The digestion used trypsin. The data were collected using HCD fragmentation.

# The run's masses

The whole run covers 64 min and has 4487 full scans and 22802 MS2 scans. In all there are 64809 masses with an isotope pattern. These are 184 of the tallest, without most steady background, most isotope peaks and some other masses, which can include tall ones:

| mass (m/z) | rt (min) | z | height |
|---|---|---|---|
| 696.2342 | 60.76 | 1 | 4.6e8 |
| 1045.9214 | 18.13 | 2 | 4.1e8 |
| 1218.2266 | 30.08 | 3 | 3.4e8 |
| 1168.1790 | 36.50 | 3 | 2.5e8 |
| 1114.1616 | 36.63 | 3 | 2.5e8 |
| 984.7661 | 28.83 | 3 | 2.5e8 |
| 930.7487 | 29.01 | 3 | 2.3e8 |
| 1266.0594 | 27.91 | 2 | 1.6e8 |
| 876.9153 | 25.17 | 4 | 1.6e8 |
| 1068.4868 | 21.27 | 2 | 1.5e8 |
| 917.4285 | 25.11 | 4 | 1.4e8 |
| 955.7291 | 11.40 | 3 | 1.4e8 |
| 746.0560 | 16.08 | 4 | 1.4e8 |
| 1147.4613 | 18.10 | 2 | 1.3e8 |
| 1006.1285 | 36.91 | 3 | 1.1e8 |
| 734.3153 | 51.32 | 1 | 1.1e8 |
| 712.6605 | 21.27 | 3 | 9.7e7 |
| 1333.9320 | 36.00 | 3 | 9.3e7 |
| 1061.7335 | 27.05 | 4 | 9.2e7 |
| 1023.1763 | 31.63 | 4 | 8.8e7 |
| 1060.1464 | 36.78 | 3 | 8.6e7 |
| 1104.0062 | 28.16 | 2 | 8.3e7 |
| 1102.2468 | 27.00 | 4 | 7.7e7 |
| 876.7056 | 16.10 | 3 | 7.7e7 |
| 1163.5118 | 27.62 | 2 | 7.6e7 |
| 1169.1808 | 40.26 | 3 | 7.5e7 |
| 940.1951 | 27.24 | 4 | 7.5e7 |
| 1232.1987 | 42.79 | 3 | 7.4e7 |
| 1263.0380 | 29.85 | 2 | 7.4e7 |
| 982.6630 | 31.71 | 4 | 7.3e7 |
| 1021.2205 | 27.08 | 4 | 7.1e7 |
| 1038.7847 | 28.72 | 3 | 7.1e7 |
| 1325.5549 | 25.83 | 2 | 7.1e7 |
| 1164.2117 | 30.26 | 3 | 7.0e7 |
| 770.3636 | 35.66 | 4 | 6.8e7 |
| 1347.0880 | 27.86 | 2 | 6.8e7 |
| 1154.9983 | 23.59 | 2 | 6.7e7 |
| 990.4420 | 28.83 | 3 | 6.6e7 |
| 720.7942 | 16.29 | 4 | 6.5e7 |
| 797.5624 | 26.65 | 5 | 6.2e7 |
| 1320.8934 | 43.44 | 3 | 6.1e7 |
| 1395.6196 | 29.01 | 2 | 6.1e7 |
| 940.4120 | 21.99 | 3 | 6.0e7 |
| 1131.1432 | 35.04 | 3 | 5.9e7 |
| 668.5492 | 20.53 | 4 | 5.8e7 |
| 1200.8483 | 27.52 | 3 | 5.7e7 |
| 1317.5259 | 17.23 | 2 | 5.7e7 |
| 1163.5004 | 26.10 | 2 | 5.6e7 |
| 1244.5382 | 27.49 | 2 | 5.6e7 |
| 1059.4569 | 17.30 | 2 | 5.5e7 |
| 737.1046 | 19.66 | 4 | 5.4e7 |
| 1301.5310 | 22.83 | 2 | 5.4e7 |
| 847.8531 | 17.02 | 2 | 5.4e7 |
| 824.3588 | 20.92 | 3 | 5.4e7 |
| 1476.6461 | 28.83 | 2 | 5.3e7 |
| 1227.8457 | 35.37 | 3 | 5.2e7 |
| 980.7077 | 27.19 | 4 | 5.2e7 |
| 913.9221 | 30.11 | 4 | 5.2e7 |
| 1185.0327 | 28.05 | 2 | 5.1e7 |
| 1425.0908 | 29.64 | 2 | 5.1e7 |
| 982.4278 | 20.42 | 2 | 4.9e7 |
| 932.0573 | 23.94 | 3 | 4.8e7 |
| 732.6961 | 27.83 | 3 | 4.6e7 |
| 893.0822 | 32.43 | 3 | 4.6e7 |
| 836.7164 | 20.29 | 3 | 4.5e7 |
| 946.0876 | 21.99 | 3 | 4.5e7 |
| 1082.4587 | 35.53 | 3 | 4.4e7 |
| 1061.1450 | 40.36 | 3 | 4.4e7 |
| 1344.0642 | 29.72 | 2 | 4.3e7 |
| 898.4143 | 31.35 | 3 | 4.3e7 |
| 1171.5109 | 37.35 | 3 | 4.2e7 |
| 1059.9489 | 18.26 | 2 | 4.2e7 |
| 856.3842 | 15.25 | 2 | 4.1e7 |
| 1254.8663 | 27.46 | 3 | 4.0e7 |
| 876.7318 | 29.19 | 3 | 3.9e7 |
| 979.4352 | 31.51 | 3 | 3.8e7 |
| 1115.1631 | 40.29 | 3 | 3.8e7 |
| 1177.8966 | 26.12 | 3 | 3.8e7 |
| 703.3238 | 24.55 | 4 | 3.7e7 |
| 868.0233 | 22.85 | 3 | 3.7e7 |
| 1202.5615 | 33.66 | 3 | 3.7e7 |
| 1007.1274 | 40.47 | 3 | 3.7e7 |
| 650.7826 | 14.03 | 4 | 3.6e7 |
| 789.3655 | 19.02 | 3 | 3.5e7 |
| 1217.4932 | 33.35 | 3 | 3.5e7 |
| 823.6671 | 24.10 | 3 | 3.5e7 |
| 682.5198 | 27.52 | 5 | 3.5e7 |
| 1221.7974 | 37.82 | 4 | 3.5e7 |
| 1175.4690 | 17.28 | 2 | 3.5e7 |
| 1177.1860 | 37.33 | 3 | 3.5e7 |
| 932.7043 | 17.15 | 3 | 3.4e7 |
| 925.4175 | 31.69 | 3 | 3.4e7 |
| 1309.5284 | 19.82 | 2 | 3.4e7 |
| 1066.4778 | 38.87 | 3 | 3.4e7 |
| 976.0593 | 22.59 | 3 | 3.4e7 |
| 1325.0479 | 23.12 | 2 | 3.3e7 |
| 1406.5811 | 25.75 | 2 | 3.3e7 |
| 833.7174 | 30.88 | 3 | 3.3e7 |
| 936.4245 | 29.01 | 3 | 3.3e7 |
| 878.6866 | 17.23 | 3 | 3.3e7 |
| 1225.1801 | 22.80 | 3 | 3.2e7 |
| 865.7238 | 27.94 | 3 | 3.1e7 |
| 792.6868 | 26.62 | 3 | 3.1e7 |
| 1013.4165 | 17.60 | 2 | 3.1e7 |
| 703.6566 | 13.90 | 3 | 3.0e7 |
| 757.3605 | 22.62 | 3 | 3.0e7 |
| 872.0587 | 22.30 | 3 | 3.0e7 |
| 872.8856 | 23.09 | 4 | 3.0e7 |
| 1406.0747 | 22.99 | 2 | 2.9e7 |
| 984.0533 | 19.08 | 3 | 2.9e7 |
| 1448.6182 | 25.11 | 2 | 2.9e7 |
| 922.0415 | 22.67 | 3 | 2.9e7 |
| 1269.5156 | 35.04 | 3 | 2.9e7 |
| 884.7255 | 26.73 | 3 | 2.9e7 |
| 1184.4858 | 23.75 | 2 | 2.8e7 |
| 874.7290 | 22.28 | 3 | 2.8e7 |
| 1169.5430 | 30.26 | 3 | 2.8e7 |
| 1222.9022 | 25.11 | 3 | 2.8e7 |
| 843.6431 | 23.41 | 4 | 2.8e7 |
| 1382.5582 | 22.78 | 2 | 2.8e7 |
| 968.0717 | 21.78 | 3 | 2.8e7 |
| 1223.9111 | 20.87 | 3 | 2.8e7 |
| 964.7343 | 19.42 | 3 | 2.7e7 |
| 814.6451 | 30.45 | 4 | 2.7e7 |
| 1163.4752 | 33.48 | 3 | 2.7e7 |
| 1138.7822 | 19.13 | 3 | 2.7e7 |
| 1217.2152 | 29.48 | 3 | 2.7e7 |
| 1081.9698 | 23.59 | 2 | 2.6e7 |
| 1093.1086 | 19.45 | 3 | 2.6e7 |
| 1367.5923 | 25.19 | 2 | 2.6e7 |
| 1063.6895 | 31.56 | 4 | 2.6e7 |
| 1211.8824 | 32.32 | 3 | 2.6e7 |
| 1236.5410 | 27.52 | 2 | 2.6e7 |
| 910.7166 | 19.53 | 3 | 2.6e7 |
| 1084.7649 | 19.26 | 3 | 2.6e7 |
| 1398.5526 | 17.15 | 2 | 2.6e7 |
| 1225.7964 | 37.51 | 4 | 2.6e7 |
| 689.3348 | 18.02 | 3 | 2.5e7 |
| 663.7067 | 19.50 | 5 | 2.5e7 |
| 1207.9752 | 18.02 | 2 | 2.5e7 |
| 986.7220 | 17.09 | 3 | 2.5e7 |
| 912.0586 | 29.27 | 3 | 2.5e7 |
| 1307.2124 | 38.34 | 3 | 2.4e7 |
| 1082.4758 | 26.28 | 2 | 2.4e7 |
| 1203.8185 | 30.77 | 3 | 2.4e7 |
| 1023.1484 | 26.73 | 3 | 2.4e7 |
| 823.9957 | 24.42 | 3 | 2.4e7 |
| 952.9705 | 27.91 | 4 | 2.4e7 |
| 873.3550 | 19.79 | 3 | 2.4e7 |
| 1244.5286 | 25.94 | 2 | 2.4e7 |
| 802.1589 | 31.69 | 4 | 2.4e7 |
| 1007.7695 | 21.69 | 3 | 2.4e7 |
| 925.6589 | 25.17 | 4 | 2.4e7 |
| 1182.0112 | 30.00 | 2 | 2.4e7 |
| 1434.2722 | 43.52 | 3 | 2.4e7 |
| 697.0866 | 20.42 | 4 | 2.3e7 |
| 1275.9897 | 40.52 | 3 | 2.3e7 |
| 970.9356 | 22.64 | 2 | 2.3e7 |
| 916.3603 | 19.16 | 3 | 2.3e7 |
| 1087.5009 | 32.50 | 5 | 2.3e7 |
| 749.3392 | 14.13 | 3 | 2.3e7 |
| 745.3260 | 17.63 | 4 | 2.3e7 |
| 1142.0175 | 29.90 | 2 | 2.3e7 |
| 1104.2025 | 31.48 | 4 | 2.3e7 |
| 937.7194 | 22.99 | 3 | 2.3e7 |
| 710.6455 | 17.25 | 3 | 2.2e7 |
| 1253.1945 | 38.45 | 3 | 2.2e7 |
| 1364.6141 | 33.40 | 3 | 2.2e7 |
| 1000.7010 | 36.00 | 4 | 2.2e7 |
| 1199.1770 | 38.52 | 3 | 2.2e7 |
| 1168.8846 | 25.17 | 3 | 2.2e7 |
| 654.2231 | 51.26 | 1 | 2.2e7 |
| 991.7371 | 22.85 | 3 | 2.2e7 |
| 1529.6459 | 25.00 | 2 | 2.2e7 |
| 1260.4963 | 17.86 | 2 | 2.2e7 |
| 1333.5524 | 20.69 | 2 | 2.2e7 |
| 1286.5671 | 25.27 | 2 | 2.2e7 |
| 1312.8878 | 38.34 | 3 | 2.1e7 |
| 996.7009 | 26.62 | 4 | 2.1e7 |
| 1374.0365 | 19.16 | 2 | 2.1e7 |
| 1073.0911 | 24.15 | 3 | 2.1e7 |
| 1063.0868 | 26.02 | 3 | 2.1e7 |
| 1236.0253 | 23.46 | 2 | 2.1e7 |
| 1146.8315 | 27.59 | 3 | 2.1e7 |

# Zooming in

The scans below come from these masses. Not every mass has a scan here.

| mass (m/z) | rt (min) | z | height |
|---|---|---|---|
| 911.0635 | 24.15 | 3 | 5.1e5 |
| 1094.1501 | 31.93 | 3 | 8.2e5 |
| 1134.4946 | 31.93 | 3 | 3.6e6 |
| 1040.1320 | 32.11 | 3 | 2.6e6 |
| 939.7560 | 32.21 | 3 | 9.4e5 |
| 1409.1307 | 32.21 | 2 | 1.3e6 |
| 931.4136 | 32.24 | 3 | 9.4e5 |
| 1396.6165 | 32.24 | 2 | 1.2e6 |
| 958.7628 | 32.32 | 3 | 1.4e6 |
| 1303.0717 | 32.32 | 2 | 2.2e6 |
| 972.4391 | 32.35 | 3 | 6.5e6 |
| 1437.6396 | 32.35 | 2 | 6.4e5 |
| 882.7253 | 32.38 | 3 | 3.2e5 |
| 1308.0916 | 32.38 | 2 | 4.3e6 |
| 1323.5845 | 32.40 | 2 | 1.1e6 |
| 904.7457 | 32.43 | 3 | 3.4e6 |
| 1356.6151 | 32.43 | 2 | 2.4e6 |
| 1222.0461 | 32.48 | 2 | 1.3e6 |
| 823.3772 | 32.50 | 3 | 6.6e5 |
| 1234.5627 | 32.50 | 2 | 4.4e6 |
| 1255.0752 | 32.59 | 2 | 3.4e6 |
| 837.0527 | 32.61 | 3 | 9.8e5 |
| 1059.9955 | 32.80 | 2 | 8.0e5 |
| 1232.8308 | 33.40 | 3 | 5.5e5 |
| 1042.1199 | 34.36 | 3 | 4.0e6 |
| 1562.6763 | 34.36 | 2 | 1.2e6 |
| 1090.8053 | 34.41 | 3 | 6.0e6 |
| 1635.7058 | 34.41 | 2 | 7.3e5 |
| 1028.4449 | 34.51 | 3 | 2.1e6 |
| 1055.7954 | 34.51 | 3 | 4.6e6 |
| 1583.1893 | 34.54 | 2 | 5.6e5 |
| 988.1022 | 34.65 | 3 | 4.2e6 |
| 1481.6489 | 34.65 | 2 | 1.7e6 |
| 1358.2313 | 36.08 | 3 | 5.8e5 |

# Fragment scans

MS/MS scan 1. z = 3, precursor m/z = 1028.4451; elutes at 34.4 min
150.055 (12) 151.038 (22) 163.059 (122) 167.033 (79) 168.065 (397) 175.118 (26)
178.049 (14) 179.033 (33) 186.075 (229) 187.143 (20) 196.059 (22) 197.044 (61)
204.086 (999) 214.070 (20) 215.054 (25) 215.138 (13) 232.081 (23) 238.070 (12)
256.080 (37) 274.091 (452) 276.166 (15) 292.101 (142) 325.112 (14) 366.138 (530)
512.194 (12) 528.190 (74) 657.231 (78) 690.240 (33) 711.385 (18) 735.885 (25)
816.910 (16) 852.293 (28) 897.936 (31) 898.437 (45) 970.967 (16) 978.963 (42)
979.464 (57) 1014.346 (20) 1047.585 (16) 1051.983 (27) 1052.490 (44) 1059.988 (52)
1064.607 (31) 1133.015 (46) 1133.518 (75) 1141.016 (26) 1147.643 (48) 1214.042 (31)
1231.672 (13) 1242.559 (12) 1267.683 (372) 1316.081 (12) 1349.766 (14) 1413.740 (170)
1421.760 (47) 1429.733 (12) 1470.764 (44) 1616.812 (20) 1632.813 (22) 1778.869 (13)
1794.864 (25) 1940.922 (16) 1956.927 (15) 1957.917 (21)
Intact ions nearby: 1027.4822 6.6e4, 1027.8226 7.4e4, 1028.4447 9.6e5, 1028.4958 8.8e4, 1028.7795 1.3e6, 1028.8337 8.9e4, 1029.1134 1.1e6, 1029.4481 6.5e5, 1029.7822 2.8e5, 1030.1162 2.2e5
Ion assignments: 175.12: y(1) +R | 276.17: y(2) +T | 215.14: b(2) +TL | 187.14: a(2) | 168.07: oxonium HexNAc-2H2O | 186.08: oxonium HexNAc-H2O | 204.09: oxonium HexNAc | 274.09: oxonium NeuAc-H2O | 292.10: oxonium NeuAc | 366.14: oxonium HexHexNAc | 512.19: oxonium HexHexNAcFuc | 528.19: oxonium Hex2HexNAc | 657.23: oxonium HexHexNAcNeuAc | 735.89: Y2^2 | 816.91: Y3^2 | 897.94: Y4^2 | 978.96: Y5^2 | 1064.61: Y0 | 1267.68: Y1 | 1413.74: Y1+Fuc | 1470.76: Y2 | 1616.81: Y2+Fuc | 1632.81: Y3 | 1794.86: Y4 | 1956.93: Y5 | 898.44: Y4^2 iso1 | 979.46: Y5^2 iso1 | 1957.92: Y5 iso1
Interpretation: TLTLFN[Glycan:HexNAc3Hex6Fuc1NeuAc1]VTR (confidence 0.90)

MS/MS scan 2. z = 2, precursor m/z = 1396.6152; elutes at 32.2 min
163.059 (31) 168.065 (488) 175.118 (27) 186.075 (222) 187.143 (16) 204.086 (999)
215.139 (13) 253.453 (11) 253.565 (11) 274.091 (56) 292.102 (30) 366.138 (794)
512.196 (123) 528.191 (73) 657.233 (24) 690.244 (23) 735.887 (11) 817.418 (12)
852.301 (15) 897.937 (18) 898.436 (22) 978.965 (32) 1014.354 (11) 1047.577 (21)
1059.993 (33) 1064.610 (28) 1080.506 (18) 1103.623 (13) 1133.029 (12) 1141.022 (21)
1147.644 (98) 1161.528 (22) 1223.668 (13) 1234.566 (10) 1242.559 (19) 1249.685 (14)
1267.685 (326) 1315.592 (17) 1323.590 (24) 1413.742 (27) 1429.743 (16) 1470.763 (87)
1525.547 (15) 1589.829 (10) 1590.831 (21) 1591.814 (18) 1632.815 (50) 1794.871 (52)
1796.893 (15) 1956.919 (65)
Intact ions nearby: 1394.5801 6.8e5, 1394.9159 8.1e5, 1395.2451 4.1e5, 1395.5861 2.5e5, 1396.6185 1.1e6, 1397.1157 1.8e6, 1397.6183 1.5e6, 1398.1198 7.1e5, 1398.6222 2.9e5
Ion assignments: 175.12: y(1) +R | 215.14: b(2) +TL | 187.14: a(2) | 168.07: oxonium HexNAc-2H2O | 186.08: oxonium HexNAc-H2O | 204.09: oxonium HexNAc | 366.14: oxonium HexHexNAc | 512.20: oxonium HexHexNAcFuc | 528.19: oxonium Hex2HexNAc | 735.89: Y2^2 | 897.94: Y4^2 | 978.97: Y5^2 | 1064.61: Y0 | 1267.69: Y1 | 1413.74: Y1+Fuc | 1470.76: Y2 | 1632.82: Y3 | 1794.87: Y4 | 1956.92: Y5 | 898.44: Y4^2 iso1
Interpretation: TLTLFNVTR with an N-glycan of about 1728 Da, composition not settled (confidence 0.90)

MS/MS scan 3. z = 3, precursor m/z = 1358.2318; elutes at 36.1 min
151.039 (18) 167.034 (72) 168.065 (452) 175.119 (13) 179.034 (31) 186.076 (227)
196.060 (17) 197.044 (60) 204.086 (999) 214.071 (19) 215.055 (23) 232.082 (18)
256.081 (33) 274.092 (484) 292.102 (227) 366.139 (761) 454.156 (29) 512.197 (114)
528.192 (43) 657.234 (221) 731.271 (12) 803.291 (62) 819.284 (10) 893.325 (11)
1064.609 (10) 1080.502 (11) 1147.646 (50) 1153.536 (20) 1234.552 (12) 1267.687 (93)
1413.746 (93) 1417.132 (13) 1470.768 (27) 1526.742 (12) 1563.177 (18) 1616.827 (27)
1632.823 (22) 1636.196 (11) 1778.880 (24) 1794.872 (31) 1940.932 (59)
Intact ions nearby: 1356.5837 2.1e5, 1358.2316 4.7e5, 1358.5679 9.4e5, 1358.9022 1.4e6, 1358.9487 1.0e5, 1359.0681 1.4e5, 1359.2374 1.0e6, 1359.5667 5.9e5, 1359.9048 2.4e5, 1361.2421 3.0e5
Ion assignments: nothing assigned
Interpretation: no confident match

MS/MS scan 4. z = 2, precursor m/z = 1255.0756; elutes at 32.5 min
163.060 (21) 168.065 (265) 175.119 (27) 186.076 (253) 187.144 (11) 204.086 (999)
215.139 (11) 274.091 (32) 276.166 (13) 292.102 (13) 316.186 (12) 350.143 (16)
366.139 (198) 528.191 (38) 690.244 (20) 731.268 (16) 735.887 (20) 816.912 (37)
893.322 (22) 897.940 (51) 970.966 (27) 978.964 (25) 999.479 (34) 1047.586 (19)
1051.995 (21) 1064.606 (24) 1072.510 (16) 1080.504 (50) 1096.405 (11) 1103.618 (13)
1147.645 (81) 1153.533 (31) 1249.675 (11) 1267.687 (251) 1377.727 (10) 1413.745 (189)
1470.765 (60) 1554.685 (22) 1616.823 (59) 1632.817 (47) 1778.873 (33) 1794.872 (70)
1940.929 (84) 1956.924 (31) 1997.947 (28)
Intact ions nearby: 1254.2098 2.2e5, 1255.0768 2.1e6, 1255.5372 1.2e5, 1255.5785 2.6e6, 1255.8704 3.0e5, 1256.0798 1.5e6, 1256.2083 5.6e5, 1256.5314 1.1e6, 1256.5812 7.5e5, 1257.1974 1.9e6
Ion assignments: 175.12: y(1) +R | 276.17: y(2) +T | 215.14: b(2) +TL | 316.19: b(3) +T | 187.14: a(2) | 168.07: oxonium HexNAc-2H2O | 186.08: oxonium HexNAc-H2O | 204.09: oxonium HexNAc | 366.14: oxonium HexHexNAc | 528.19: oxonium Hex2HexNAc | 735.89: Y2^2 | 816.91: Y3^2 | 897.94: Y4^2 | 978.96: Y5^2 | 1064.61: Y0 | 1267.69: Y1 | 1413.75: Y1+Fuc | 1470.77: Y2 | 1616.82: Y2+Fuc | 1632.82: Y3 | 1794.87: Y4 | 1956.92: Y5
Interpretation: TLTLFNVTR carrying about 1445 Da of N-glycan of unsettled composition (confidence 0.90)

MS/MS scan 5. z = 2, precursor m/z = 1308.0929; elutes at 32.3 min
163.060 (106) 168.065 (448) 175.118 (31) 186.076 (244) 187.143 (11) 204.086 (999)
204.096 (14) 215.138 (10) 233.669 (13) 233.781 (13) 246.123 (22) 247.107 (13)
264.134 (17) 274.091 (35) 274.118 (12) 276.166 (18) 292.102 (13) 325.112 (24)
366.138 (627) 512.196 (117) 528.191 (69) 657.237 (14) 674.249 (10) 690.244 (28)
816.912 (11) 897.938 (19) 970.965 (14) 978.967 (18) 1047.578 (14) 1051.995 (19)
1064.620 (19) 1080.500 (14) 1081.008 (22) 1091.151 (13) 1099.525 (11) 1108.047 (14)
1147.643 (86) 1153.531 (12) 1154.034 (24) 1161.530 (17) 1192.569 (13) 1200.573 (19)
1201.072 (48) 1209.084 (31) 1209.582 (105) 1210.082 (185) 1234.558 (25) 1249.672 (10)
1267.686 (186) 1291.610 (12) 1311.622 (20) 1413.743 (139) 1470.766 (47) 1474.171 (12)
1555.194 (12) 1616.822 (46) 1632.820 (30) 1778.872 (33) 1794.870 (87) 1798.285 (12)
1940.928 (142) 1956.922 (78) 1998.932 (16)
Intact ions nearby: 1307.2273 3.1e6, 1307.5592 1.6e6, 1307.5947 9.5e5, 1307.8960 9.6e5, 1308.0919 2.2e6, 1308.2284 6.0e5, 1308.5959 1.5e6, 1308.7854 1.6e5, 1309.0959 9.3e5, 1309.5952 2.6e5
Ion assignments: 175.12: y(1) +R | 276.17: y(2) +T | 215.14: b(2) +TL | 187.14: a(2) | 168.07: oxonium HexNAc-2H2O | 186.08: oxonium HexNAc-H2O | 204.09: oxonium HexNAc | 366.14: oxonium HexHexNAc | 512.20: oxonium HexHexNAcFuc | 528.19: oxonium Hex2HexNAc | 816.91: Y3^2 | 897.94: Y4^2 | 978.97: Y5^2 | 1064.62: Y0 | 1267.69: Y1 | 1413.74: Y1+Fuc | 1470.77: Y2 | 1616.82: Y2+Fuc | 1632.82: Y3 | 1794.87: Y4 | 1956.92: Y5
Interpretation: TLTLFNVTR carrying about 1550 Da of N-glycan of unsettled composition, taking the precursor as the M+1 isotope peak (confidence 0.90)

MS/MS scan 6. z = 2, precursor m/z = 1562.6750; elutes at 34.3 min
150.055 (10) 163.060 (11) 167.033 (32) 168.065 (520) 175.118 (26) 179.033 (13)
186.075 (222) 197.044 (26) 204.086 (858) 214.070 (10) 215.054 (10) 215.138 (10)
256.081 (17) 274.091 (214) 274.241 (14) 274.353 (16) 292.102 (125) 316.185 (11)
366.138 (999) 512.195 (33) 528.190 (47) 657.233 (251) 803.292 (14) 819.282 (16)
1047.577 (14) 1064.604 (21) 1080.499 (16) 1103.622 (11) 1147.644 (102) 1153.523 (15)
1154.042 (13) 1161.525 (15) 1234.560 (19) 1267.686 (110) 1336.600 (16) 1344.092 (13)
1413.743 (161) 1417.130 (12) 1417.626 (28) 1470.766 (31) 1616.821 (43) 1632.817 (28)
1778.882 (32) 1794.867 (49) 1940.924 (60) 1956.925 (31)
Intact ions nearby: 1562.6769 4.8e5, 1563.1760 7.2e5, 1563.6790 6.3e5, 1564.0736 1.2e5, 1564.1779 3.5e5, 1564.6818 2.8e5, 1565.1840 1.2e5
Ion assignments: 175.12: y(1) +R | 215.14: b(2) +TL | 316.19: b(3) +T | 168.07: oxonium HexNAc-2H2O | 186.08: oxonium HexNAc-H2O | 204.09: oxonium HexNAc | 274.09: oxonium NeuAc-H2O | 292.10: oxonium NeuAc | 366.14: oxonium HexHexNAc | 512.20: oxonium HexHexNAcFuc | 528.19: oxonium Hex2HexNAc | 657.23: oxonium HexHexNAcNeuAc | 1064.60: Y0 | 1267.69: Y1 | 1413.74: Y1+Fuc | 1470.77: Y2 | 1616.82: Y2+Fuc | 1632.82: Y3 | 1794.87: Y4 | 1956.93: Y5
Interpretation: TLTLFN[Glycan:HexNAc4Hex5Fuc1NeuAc1]VTR (confidence 0.90)

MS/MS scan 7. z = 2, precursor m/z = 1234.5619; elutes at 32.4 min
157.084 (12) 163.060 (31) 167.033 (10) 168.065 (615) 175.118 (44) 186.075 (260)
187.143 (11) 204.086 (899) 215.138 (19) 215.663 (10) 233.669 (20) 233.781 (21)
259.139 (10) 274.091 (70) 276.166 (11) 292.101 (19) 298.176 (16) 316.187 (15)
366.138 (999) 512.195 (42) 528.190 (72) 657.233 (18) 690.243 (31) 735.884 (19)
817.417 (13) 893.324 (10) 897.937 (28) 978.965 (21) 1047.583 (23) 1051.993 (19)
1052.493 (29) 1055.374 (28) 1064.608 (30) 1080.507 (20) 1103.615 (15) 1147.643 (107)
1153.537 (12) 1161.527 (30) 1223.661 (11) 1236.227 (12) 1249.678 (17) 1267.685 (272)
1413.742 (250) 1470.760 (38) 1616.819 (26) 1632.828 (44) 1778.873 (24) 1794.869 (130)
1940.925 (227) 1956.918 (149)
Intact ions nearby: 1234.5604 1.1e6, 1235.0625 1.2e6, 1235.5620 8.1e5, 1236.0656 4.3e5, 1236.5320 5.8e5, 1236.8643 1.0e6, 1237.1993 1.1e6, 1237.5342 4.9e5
Ion assignments: 175.12: y(1) +R | 276.17: y(2) +T | 215.14: b(2) +TL | 316.19: b(3) +T | 259.14: y(2)-17 | 298.18: b(3)-18 | 187.14: a(2) | 168.07: oxonium HexNAc-2H2O | 186.08: oxonium HexNAc-H2O | 204.09: oxonium HexNAc | 366.14: oxonium HexHexNAc | 512.20: oxonium HexHexNAcFuc | 528.19: oxonium Hex2HexNAc | 735.88: Y2^2 | 897.94: Y4^2 | 978.97: Y5^2 | 1064.61: Y0 | 1267.69: Y1 | 1413.74: Y1+Fuc | 1470.76: Y2 | 1616.82: Y2+Fuc | 1632.83: Y3 | 1794.87: Y4 | 1956.92: Y5
Interpretation: TLTLFNVTR carrying about 1404 Da of N-glycan of unsettled composition (confidence 0.90)

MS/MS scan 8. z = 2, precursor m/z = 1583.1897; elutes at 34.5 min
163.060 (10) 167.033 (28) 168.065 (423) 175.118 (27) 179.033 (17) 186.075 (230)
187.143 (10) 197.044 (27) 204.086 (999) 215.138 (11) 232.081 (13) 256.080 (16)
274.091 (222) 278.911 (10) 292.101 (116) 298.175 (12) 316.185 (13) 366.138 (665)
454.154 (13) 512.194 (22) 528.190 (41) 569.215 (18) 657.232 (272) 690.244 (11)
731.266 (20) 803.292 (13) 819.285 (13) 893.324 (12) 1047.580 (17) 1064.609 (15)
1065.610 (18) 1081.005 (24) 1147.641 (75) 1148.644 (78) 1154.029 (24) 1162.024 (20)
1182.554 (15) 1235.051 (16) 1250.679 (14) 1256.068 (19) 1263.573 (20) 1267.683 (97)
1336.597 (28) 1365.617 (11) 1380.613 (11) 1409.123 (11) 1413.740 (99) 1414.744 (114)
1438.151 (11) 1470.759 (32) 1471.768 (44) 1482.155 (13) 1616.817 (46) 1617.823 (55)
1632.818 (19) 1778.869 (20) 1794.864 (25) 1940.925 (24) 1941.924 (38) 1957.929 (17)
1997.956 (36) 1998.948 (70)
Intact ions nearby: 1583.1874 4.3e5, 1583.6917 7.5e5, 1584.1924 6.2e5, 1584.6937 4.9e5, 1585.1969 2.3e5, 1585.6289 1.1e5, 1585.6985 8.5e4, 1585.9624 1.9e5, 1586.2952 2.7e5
Ion assignments: 175.12: y(1) +R | 215.14: b(2) +TL | 316.19: b(3) +T | 298.18: b(3)-18 | 187.14: a(2) | 168.07: oxonium HexNAc-2H2O | 186.08: oxonium HexNAc-H2O | 204.09: oxonium HexNAc | 274.09: oxonium NeuAc-H2O | 292.10: oxonium NeuAc | 366.14: oxonium HexHexNAc | 512.19: oxonium HexHexNAcFuc | 528.19: oxonium Hex2HexNAc | 657.23: oxonium HexHexNAcNeuAc | 1064.61: Y0 | 1267.68: Y1 | 1413.74: Y1+Fuc | 1470.76: Y2 | 1616.82: Y2+Fuc | 1632.82: Y3 | 1794.86: Y4 | 1065.61: Y0 iso1 | 1414.74: Y1+Fuc iso1 | 1471.77: Y2 iso1 | 1617.82: Y2+Fuc iso1
Interpretation: TLTLFN[Glycan:HexNAc5Hex4Fuc1NeuAc1]VTR (confidence 0.90)

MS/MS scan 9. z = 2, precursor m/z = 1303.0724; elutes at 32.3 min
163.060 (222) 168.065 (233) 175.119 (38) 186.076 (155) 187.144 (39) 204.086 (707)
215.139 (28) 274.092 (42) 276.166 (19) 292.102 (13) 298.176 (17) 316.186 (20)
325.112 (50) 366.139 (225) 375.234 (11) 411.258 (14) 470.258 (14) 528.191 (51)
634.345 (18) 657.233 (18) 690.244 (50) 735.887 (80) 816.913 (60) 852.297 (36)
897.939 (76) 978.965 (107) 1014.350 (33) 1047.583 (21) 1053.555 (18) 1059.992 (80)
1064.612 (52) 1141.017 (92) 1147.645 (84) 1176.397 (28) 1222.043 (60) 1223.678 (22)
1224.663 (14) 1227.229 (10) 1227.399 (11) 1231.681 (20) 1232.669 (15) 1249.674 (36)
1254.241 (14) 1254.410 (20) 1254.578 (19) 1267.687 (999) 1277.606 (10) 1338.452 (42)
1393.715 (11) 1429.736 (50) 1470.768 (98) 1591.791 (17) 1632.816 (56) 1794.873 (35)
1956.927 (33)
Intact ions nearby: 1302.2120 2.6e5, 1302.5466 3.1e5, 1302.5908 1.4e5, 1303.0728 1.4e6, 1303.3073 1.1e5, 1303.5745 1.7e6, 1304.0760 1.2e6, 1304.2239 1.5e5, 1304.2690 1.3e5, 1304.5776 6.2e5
Ion assignments: 175.12: y(1) +R | 276.17: y(2) +T | 375.23: y(3) +V | 215.14: b(2) +TL | 316.19: b(3) +T | 298.18: b(3)-18 | 411.26: b(4)-18 | 187.14: a(2) | 168.07: oxonium HexNAc-2H2O | 186.08: oxonium HexNAc-H2O | 204.09: oxonium HexNAc | 366.14: oxonium HexHexNAc | 528.19: oxonium Hex2HexNAc | 634.35: Y1^2 | 735.89: Y2^2 | 816.91: Y3^2 | 897.94: Y4^2 | 978.97: Y5^2 | 1064.61: Y0 | 1267.69: Y1 | 1470.77: Y2 | 1632.82: Y3 | 1794.87: Y4 | 1956.93: Y5
Interpretation: TLTLFNVTR plus an N-glycan near 1541 Da; its composition is open (confidence 0.90)

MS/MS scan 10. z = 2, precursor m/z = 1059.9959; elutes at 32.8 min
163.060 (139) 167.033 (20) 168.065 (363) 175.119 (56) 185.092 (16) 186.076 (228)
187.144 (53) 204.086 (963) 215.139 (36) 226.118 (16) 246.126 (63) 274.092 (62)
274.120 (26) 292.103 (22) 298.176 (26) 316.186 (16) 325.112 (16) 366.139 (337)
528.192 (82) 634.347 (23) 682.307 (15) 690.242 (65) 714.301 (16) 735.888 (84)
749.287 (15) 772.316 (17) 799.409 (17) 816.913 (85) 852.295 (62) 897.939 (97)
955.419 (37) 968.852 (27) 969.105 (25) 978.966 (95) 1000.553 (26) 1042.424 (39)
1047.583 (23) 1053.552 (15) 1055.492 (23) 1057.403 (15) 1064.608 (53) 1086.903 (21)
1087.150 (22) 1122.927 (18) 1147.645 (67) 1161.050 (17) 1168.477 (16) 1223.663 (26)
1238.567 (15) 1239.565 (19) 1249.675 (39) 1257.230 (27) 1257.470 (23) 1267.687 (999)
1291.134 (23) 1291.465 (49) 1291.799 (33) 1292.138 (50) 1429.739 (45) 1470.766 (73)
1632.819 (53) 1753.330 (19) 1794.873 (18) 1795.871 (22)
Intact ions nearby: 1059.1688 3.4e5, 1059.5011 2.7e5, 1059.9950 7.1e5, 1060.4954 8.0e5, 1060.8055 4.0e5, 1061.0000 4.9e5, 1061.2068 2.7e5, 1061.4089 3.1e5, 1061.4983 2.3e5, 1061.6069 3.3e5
Ion assignments: 175.12: y(1) +R | 215.14: b(2) +TL | 316.19: b(3) +T | 298.18: b(3)-18 | 187.14: a(2) | 168.07: oxonium HexNAc-2H2O | 186.08: oxonium HexNAc-H2O | 204.09: oxonium HexNAc | 366.14: oxonium HexHexNAc | 528.19: oxonium Hex2HexNAc | 634.35: Y1^2 | 735.89: Y2^2 | 816.91: Y3^2 | 897.94: Y4^2 | 978.97: Y5^2 | 1064.61: Y0 | 1267.69: Y1 | 1470.77: Y2 | 1632.82: Y3 | 1794.87: Y4 | 1795.87: Y4 iso1
Interpretation: TLTLFNVTR with an N-glycan of about 1054 Da, composition not settled (confidence 0.90)

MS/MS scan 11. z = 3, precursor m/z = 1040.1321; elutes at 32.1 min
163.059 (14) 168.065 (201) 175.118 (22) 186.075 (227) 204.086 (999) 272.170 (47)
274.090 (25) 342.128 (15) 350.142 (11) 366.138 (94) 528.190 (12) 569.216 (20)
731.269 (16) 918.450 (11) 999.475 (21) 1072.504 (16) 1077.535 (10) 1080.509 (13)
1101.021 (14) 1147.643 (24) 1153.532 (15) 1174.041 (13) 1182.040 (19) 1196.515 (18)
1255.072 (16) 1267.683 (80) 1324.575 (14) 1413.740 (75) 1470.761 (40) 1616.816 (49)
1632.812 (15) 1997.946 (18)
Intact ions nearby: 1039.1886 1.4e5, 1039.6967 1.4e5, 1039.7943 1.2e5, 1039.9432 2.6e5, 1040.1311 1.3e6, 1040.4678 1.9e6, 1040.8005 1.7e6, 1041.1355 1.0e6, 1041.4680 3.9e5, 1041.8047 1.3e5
Ion assignments: nothing assigned
Interpretation: unidentified

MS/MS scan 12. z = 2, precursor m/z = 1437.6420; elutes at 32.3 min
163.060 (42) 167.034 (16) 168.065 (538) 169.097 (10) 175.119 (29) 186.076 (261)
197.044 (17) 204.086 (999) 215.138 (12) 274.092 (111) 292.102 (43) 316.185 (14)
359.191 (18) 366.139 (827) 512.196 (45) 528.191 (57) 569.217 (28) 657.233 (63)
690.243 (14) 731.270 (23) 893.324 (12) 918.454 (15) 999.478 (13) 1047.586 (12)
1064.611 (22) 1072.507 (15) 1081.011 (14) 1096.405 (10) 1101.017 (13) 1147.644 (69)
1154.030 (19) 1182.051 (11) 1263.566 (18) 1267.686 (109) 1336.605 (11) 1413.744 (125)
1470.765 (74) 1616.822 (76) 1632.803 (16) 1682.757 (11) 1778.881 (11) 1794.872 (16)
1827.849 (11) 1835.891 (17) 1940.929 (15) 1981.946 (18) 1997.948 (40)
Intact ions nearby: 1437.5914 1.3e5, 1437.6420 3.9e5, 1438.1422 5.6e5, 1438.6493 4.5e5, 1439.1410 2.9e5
Ion assignments: 175.12: y(1) +R | 215.14: b(2) +TL | 316.19: b(3) +T | 168.07: oxonium HexNAc-2H2O | 186.08: oxonium HexNAc-H2O | 204.09: oxonium HexNAc | 366.14: oxonium HexHexNAc | 512.20: oxonium HexHexNAcFuc | 528.19: oxonium Hex2HexNAc | 1064.61: Y0 | 1267.69: Y1 | 1413.74: Y1+Fuc | 1470.77: Y2 | 1616.82: Y2+Fuc | 1632.80: Y3 | 1794.87: Y4
Interpretation: TLTLFNVTR with an N-glycan of about 1810 Da, composition not settled (confidence 0.90)

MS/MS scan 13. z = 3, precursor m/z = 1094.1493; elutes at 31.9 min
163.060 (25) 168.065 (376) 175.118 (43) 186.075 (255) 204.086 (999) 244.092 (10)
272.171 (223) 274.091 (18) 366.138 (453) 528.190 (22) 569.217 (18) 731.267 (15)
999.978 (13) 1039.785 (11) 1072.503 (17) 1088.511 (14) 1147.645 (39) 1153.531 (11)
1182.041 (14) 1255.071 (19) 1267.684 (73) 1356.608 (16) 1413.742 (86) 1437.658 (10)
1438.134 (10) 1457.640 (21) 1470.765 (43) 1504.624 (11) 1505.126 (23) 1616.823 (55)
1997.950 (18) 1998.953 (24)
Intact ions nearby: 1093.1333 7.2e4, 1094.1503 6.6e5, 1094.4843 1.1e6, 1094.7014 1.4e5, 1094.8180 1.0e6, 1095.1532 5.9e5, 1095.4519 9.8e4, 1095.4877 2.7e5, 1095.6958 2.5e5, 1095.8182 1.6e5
Ion assignments: nothing assigned
Interpretation: unidentified

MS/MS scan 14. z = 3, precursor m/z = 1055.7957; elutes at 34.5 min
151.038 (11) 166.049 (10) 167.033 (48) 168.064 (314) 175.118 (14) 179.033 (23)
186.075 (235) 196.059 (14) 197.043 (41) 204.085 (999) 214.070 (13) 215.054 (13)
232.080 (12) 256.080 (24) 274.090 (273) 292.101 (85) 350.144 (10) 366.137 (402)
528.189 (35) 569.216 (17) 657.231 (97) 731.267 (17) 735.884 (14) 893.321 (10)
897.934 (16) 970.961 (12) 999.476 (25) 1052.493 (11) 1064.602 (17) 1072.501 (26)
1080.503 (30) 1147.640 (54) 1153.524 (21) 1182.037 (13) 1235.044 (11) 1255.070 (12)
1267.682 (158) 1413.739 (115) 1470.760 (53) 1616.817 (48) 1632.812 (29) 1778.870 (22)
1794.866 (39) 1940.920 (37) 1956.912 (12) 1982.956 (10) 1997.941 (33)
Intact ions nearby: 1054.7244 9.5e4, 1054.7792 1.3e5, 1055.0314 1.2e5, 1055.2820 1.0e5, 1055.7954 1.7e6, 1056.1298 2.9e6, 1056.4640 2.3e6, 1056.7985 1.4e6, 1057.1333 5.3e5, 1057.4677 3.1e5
Ion assignments: nothing assigned
Interpretation: none found

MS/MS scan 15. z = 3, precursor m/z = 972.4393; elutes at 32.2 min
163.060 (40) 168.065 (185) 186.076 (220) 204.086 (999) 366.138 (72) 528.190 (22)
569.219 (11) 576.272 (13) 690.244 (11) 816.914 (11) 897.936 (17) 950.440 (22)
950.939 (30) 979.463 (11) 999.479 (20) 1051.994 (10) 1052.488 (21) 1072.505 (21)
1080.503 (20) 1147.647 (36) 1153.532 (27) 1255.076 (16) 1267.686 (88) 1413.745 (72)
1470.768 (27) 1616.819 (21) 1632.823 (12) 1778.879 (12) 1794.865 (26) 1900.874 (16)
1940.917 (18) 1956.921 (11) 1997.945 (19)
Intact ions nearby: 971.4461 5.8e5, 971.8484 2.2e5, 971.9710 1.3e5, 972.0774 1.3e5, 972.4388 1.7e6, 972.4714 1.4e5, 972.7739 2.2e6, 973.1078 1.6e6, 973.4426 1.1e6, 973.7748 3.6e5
Ion assignments: nothing assigned
Interpretation: unassigned

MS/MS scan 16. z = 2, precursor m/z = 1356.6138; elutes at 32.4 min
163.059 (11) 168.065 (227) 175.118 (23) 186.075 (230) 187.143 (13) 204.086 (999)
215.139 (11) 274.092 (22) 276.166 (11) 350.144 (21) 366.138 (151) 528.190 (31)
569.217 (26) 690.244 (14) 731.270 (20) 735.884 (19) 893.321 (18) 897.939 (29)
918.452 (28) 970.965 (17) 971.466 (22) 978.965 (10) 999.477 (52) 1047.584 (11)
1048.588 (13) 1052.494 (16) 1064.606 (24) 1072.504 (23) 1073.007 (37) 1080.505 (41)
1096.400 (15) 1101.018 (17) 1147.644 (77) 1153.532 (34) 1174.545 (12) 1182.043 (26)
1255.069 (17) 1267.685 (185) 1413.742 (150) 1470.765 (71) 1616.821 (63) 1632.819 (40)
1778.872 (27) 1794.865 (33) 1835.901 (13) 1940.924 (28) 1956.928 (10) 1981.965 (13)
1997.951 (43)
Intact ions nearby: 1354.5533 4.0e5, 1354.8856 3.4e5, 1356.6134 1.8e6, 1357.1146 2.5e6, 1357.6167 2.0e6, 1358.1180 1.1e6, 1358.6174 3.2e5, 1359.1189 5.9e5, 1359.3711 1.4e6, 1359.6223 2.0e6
Ion assignments: 175.12: y(1) +R | 276.17: y(2) +T | 215.14: b(2) +TL | 187.14: a(2) | 168.07: oxonium HexNAc-2H2O | 186.08: oxonium HexNAc-H2O | 204.09: oxonium HexNAc | 366.14: oxonium HexHexNAc | 528.19: oxonium Hex2HexNAc | 735.88: Y2^2 | 897.94: Y4^2 | 978.97: Y5^2 | 1064.61: Y0 | 1267.69: Y1 | 1413.74: Y1+Fuc | 1470.77: Y2 | 1616.82: Y2+Fuc | 1632.82: Y3 | 1794.87: Y4 | 1956.93: Y5
Interpretation: TLTLFN[Glycan:HexNAc5Hex3Fuc1]VTR (confidence 0.90)

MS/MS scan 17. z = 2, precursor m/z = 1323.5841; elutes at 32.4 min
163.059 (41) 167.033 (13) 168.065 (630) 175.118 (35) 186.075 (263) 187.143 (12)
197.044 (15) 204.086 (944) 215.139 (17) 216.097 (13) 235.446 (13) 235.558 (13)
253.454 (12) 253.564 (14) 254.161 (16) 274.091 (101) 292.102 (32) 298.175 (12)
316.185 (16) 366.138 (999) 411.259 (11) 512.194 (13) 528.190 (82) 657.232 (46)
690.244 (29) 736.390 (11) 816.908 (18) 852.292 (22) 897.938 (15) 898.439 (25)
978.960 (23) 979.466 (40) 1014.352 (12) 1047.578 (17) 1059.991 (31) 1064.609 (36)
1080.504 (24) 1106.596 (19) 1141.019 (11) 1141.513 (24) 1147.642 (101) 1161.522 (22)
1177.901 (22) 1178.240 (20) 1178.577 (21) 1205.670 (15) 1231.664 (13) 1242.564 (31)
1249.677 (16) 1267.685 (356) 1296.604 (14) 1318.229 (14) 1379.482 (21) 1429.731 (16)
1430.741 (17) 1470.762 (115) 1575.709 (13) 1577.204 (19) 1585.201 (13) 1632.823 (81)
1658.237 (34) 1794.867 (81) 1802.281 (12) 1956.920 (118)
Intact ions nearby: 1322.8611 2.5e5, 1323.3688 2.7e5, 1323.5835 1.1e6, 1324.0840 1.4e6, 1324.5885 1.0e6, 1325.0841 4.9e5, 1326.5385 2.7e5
Ion assignments: 175.12: y(1) +R | 215.14: b(2) +TL | 316.19: b(3) +T | 298.18: b(3)-18 | 411.26: b(4)-18 | 187.14: a(2) | 168.07: oxonium HexNAc-2H2O | 186.08: oxonium HexNAc-H2O | 204.09: oxonium HexNAc | 366.14: oxonium HexHexNAc | 528.19: oxonium Hex2HexNAc | 816.91: Y3^2 | 897.94: Y4^2 | 978.96: Y5^2 | 1064.61: Y0 | 1267.69: Y1 | 1470.76: Y2 | 1632.82: Y3 | 1794.87: Y4 | 1956.92: Y5 | 898.44: Y4^2 iso1 | 979.47: Y5^2 iso1
Interpretation: TLTLFNVTR carrying about 1582 Da of N-glycan of unsettled composition (confidence 0.90)

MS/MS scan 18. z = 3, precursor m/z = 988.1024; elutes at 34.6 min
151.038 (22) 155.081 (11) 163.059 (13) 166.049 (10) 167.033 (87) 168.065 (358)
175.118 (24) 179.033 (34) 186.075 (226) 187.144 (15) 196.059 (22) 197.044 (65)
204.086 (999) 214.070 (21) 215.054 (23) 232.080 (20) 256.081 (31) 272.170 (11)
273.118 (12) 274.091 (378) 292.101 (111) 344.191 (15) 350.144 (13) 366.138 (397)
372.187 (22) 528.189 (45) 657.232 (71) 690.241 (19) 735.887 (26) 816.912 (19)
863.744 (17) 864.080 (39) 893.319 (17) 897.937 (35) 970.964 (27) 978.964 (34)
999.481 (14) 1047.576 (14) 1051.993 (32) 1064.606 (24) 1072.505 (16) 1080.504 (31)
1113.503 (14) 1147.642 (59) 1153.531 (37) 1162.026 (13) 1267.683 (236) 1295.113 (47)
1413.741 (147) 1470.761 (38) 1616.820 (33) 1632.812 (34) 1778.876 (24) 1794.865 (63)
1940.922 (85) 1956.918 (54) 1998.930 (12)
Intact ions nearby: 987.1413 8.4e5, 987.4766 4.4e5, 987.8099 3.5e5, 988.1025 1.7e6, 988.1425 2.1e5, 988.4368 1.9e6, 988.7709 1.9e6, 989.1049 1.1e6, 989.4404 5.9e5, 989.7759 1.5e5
Ion assignments: nothing assigned
Interpretation: unknown

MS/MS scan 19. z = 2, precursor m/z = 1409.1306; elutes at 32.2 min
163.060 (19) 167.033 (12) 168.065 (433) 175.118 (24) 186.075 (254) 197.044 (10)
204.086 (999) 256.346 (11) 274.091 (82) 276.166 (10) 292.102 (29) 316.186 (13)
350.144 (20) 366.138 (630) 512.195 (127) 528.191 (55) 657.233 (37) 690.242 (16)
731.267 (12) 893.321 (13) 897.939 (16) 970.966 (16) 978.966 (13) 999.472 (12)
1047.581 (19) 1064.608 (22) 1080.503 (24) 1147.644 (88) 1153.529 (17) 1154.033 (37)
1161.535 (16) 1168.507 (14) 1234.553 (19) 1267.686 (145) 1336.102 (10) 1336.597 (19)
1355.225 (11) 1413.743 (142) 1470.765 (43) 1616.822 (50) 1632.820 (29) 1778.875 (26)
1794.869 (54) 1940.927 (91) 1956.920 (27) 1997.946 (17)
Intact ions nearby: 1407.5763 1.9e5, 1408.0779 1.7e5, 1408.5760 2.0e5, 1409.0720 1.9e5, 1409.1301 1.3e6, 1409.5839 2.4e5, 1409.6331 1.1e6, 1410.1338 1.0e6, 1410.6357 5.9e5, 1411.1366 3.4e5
Ion assignments: 175.12: y(1) +R | 276.17: y(2) +T | 316.19: b(3) +TLT | 168.07: oxonium HexNAc-2H2O | 186.08: oxonium HexNAc-H2O | 204.09: oxonium HexNAc | 366.14: oxonium HexHexNAc | 512.20: oxonium HexHexNAcFuc | 528.19: oxonium Hex2HexNAc | 897.94: Y4^2 | 978.97: Y5^2 | 1064.61: Y0 | 1267.69: Y1 | 1413.74: Y1+Fuc | 1470.77: Y2 | 1616.82: Y2+Fuc | 1632.82: Y3 | 1794.87: Y4 | 1956.92: Y5
Interpretation: TLTLFNVTR carrying about 1753 Da of N-glycan of unsettled composition (confidence 0.90)

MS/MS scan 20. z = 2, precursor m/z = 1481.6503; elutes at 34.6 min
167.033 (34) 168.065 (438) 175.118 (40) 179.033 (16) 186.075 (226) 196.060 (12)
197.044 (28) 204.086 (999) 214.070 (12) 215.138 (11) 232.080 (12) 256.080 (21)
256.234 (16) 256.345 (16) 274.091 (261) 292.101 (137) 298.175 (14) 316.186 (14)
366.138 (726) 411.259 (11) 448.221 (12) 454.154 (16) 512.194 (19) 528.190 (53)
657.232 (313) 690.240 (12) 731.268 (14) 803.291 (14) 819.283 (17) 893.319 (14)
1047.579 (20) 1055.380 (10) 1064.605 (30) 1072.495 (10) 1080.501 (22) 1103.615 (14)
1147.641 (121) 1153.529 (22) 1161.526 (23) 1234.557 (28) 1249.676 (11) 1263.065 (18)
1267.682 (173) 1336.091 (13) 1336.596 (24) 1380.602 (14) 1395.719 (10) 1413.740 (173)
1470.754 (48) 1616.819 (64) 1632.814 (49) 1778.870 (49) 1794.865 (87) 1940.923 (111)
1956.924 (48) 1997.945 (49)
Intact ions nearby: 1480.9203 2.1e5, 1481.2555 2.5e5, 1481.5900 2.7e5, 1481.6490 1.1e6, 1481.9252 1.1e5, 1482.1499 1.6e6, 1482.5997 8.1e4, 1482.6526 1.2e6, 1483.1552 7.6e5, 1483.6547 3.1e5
Ion assignments: 175.12: y(1) +R | 215.14: b(2) +TL | 316.19: b(3) +T | 298.18: b(3)-18 | 411.26: b(4)-18 | 168.07: oxonium HexNAc-2H2O | 186.08: oxonium HexNAc-H2O | 204.09: oxonium HexNAc | 274.09: oxonium NeuAc-H2O | 292.10: oxonium NeuAc | 366.14: oxonium HexHexNAc | 512.19: oxonium HexHexNAcFuc | 528.19: oxonium Hex2HexNAc | 657.23: oxonium HexHexNAcNeuAc | 1064.61: Y0 | 1267.68: Y1 | 1413.74: Y1+Fuc | 1470.75: Y2 | 1616.82: Y2+Fuc | 1632.81: Y3 | 1794.87: Y4 | 1956.92: Y5
Interpretation: TLTLFN[Glycan:HexNAc4Hex4Fuc1NeuAc1]VTR (confidence 0.90)

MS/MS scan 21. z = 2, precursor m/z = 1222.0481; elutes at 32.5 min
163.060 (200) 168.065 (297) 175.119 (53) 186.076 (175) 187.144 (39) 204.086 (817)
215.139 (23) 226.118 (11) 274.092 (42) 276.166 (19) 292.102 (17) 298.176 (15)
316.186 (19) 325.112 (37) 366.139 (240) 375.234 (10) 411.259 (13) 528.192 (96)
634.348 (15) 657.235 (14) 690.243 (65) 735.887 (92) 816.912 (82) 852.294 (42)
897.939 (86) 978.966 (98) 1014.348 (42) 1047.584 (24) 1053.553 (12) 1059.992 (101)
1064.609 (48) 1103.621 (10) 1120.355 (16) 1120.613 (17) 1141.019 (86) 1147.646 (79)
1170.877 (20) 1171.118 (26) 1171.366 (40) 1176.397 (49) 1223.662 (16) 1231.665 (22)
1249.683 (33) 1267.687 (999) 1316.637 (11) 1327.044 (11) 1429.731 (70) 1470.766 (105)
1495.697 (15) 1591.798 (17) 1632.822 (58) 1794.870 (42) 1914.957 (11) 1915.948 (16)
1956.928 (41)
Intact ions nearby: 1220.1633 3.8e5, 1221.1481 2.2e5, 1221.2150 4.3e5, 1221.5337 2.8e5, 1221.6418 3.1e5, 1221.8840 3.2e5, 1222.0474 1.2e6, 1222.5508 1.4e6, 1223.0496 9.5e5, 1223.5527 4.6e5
Ion assignments: 175.12: y(1) +R | 276.17: y(2) +T | 375.23: y(3) +V | 215.14: b(2) +TL | 316.19: b(3) +T | 298.18: b(3)-18 | 411.26: b(4)-18 | 187.14: a(2) | 168.07: oxonium HexNAc-2H2O | 186.08: oxonium HexNAc-H2O | 204.09: oxonium HexNAc | 366.14: oxonium HexHexNAc | 528.19: oxonium Hex2HexNAc | 634.35: Y1^2 | 735.89: Y2^2 | 816.91: Y3^2 | 897.94: Y4^2 | 978.97: Y5^2 | 1064.61: Y0 | 1267.69: Y1 | 1470.77: Y2 | 1632.82: Y3 | 1794.87: Y4 | 1956.93: Y5
Interpretation: TLTLFNVTR plus an N-glycan near 1378 Da; its composition is open (confidence 0.90)

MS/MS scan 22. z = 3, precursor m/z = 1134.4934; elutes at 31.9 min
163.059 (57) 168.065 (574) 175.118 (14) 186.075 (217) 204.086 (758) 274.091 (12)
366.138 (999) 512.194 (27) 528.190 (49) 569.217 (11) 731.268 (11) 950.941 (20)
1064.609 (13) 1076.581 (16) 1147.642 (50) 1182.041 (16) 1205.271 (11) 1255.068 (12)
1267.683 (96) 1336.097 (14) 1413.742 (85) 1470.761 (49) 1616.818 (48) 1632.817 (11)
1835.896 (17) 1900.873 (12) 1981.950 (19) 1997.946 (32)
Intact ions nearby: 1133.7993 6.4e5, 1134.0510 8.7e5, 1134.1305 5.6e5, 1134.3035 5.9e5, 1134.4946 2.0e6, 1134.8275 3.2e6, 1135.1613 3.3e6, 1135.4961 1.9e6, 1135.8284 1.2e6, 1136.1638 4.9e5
Ion assignments: nothing assigned
Interpretation: no reliable match

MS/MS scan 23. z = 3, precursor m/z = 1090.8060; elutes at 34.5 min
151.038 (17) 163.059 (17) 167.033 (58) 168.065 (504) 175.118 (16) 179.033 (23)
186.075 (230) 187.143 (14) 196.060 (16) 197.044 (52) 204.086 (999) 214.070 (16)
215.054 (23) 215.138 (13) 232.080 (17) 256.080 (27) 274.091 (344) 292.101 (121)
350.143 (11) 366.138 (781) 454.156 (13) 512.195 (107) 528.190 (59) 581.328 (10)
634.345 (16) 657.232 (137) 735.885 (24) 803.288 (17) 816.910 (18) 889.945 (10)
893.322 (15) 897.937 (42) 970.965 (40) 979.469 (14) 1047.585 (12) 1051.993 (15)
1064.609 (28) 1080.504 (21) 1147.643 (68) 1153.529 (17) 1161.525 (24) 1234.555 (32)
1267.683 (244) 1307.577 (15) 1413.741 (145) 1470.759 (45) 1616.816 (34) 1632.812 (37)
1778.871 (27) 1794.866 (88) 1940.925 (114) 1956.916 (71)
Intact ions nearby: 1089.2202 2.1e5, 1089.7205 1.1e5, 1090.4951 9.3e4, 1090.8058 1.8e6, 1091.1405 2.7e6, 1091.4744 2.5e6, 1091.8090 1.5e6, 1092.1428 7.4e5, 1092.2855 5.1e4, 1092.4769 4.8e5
Ion assignments: 175.12: y(1) +R | 215.14: b(2) +TL | 187.14: a(2) | 168.07: oxonium HexNAc-2H2O | 186.08: oxonium HexNAc-H2O | 204.09: oxonium HexNAc | 274.09: oxonium NeuAc-H2O | 292.10: oxonium NeuAc | 366.14: oxonium HexHexNAc | 512.20: oxonium HexHexNAcFuc | 528.19: oxonium Hex2HexNAc | 634.35: Y1^2 | 657.23: oxonium HexHexNAcNeuAc | 735.89: Y2^2 | 816.91: Y3^2 | 897.94: Y4^2 | 1064.61: Y0 | 1267.68: Y1 | 1413.74: Y1+Fuc | 1470.76: Y2 | 1616.82: Y2+Fuc | 1632.81: Y3 | 1794.87: Y4 | 1956.92: Y5
Interpretation: TLTLFNVTR plus an N-glycan near 2206 Da; its composition is open (confidence 0.90)

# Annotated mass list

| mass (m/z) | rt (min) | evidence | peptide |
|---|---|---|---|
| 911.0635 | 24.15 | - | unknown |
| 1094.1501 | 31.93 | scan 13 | unknown |
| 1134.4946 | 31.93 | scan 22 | unknown |
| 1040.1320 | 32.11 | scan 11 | unknown |
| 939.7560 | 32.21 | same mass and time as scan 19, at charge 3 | TLTLFNVTR carrying about 1753 Da of N-glycan of unsettled composition |
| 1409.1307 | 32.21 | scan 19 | TLTLFNVTR with an N-glycan of about 1753 Da, composition not settled |
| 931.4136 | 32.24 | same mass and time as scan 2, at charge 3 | TLTLFNVTR, glycosylated (about 1728 Da of glycan, composition uncertain) |
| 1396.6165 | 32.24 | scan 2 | TLTLFNVTR, glycosylated (about 1728 Da of glycan, composition uncertain) |
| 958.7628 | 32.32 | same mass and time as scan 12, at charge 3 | TLTLFNVTR carrying about 1810 Da of N-glycan of unsettled composition |
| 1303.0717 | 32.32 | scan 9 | TLTLFNVTR with an N-glycan of about 1541 Da, composition not settled |
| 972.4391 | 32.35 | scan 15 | unknown |
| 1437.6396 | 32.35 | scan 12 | TLTLFNVTR plus an N-glycan near 1810 Da; its composition is open |
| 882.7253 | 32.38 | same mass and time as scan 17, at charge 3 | TLTLFNVTR carrying about 1582 Da of N-glycan of unsettled composition |
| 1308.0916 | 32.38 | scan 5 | TLTLFNVTR carrying about 1550 Da of N-glycan of unsettled composition, taking the precursor as the M+1 isotope peak |
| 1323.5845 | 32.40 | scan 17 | TLTLFNVTR, glycosylated (about 1582 Da of glycan, composition uncertain) |
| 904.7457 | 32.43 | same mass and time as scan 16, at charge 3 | TLTLFN[Glycan:HexNAc5Hex3Fuc1]VTR |
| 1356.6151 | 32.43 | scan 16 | TLTLFN[Glycan:HexNAc5Hex3Fuc1]VTR |
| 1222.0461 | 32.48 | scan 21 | TLTLFNVTR, glycosylated (about 1378 Da of glycan, composition uncertain) |
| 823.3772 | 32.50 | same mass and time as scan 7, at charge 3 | TLTLFNVTR carrying about 1404 Da of N-glycan of unsettled composition |
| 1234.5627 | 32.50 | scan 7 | TLTLFNVTR with an N-glycan of about 1404 Da, composition not settled |
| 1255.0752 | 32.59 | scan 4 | TLTLFNVTR carrying about 1445 Da of N-glycan of unsettled composition |
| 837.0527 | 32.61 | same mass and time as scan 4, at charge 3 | TLTLFNVTR, glycosylated (about 1445 Da of glycan, composition uncertain) |
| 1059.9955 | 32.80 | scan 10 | TLTLFNVTR, glycosylated (about 1054 Da of glycan, composition uncertain) |
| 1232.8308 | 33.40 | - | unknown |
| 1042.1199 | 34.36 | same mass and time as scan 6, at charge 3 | TLTLFN[Glycan:HexNAc4Hex5Fuc1NeuAc1]VTR |
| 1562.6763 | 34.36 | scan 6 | TLTLFN[Glycan:HexNAc4Hex5Fuc1NeuAc1]VTR |
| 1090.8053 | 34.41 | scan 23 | TLTLFNVTR with an N-glycan of about 2206 Da, composition not settled |
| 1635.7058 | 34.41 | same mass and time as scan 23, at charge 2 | TLTLFNVTR, glycosylated (about 2206 Da of glycan, composition uncertain) |
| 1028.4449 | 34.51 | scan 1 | TLTLFN[Glycan:HexNAc3Hex6Fuc1NeuAc1]VTR |
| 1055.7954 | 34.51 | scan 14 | unknown |
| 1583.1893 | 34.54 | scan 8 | TLTLFN[Glycan:HexNAc5Hex4Fuc1NeuAc1]VTR |
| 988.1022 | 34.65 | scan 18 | unknown |
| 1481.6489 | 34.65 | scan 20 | TLTLFN[Glycan:HexNAc4Hex4Fuc1NeuAc1]VTR |
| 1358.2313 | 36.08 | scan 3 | unknown |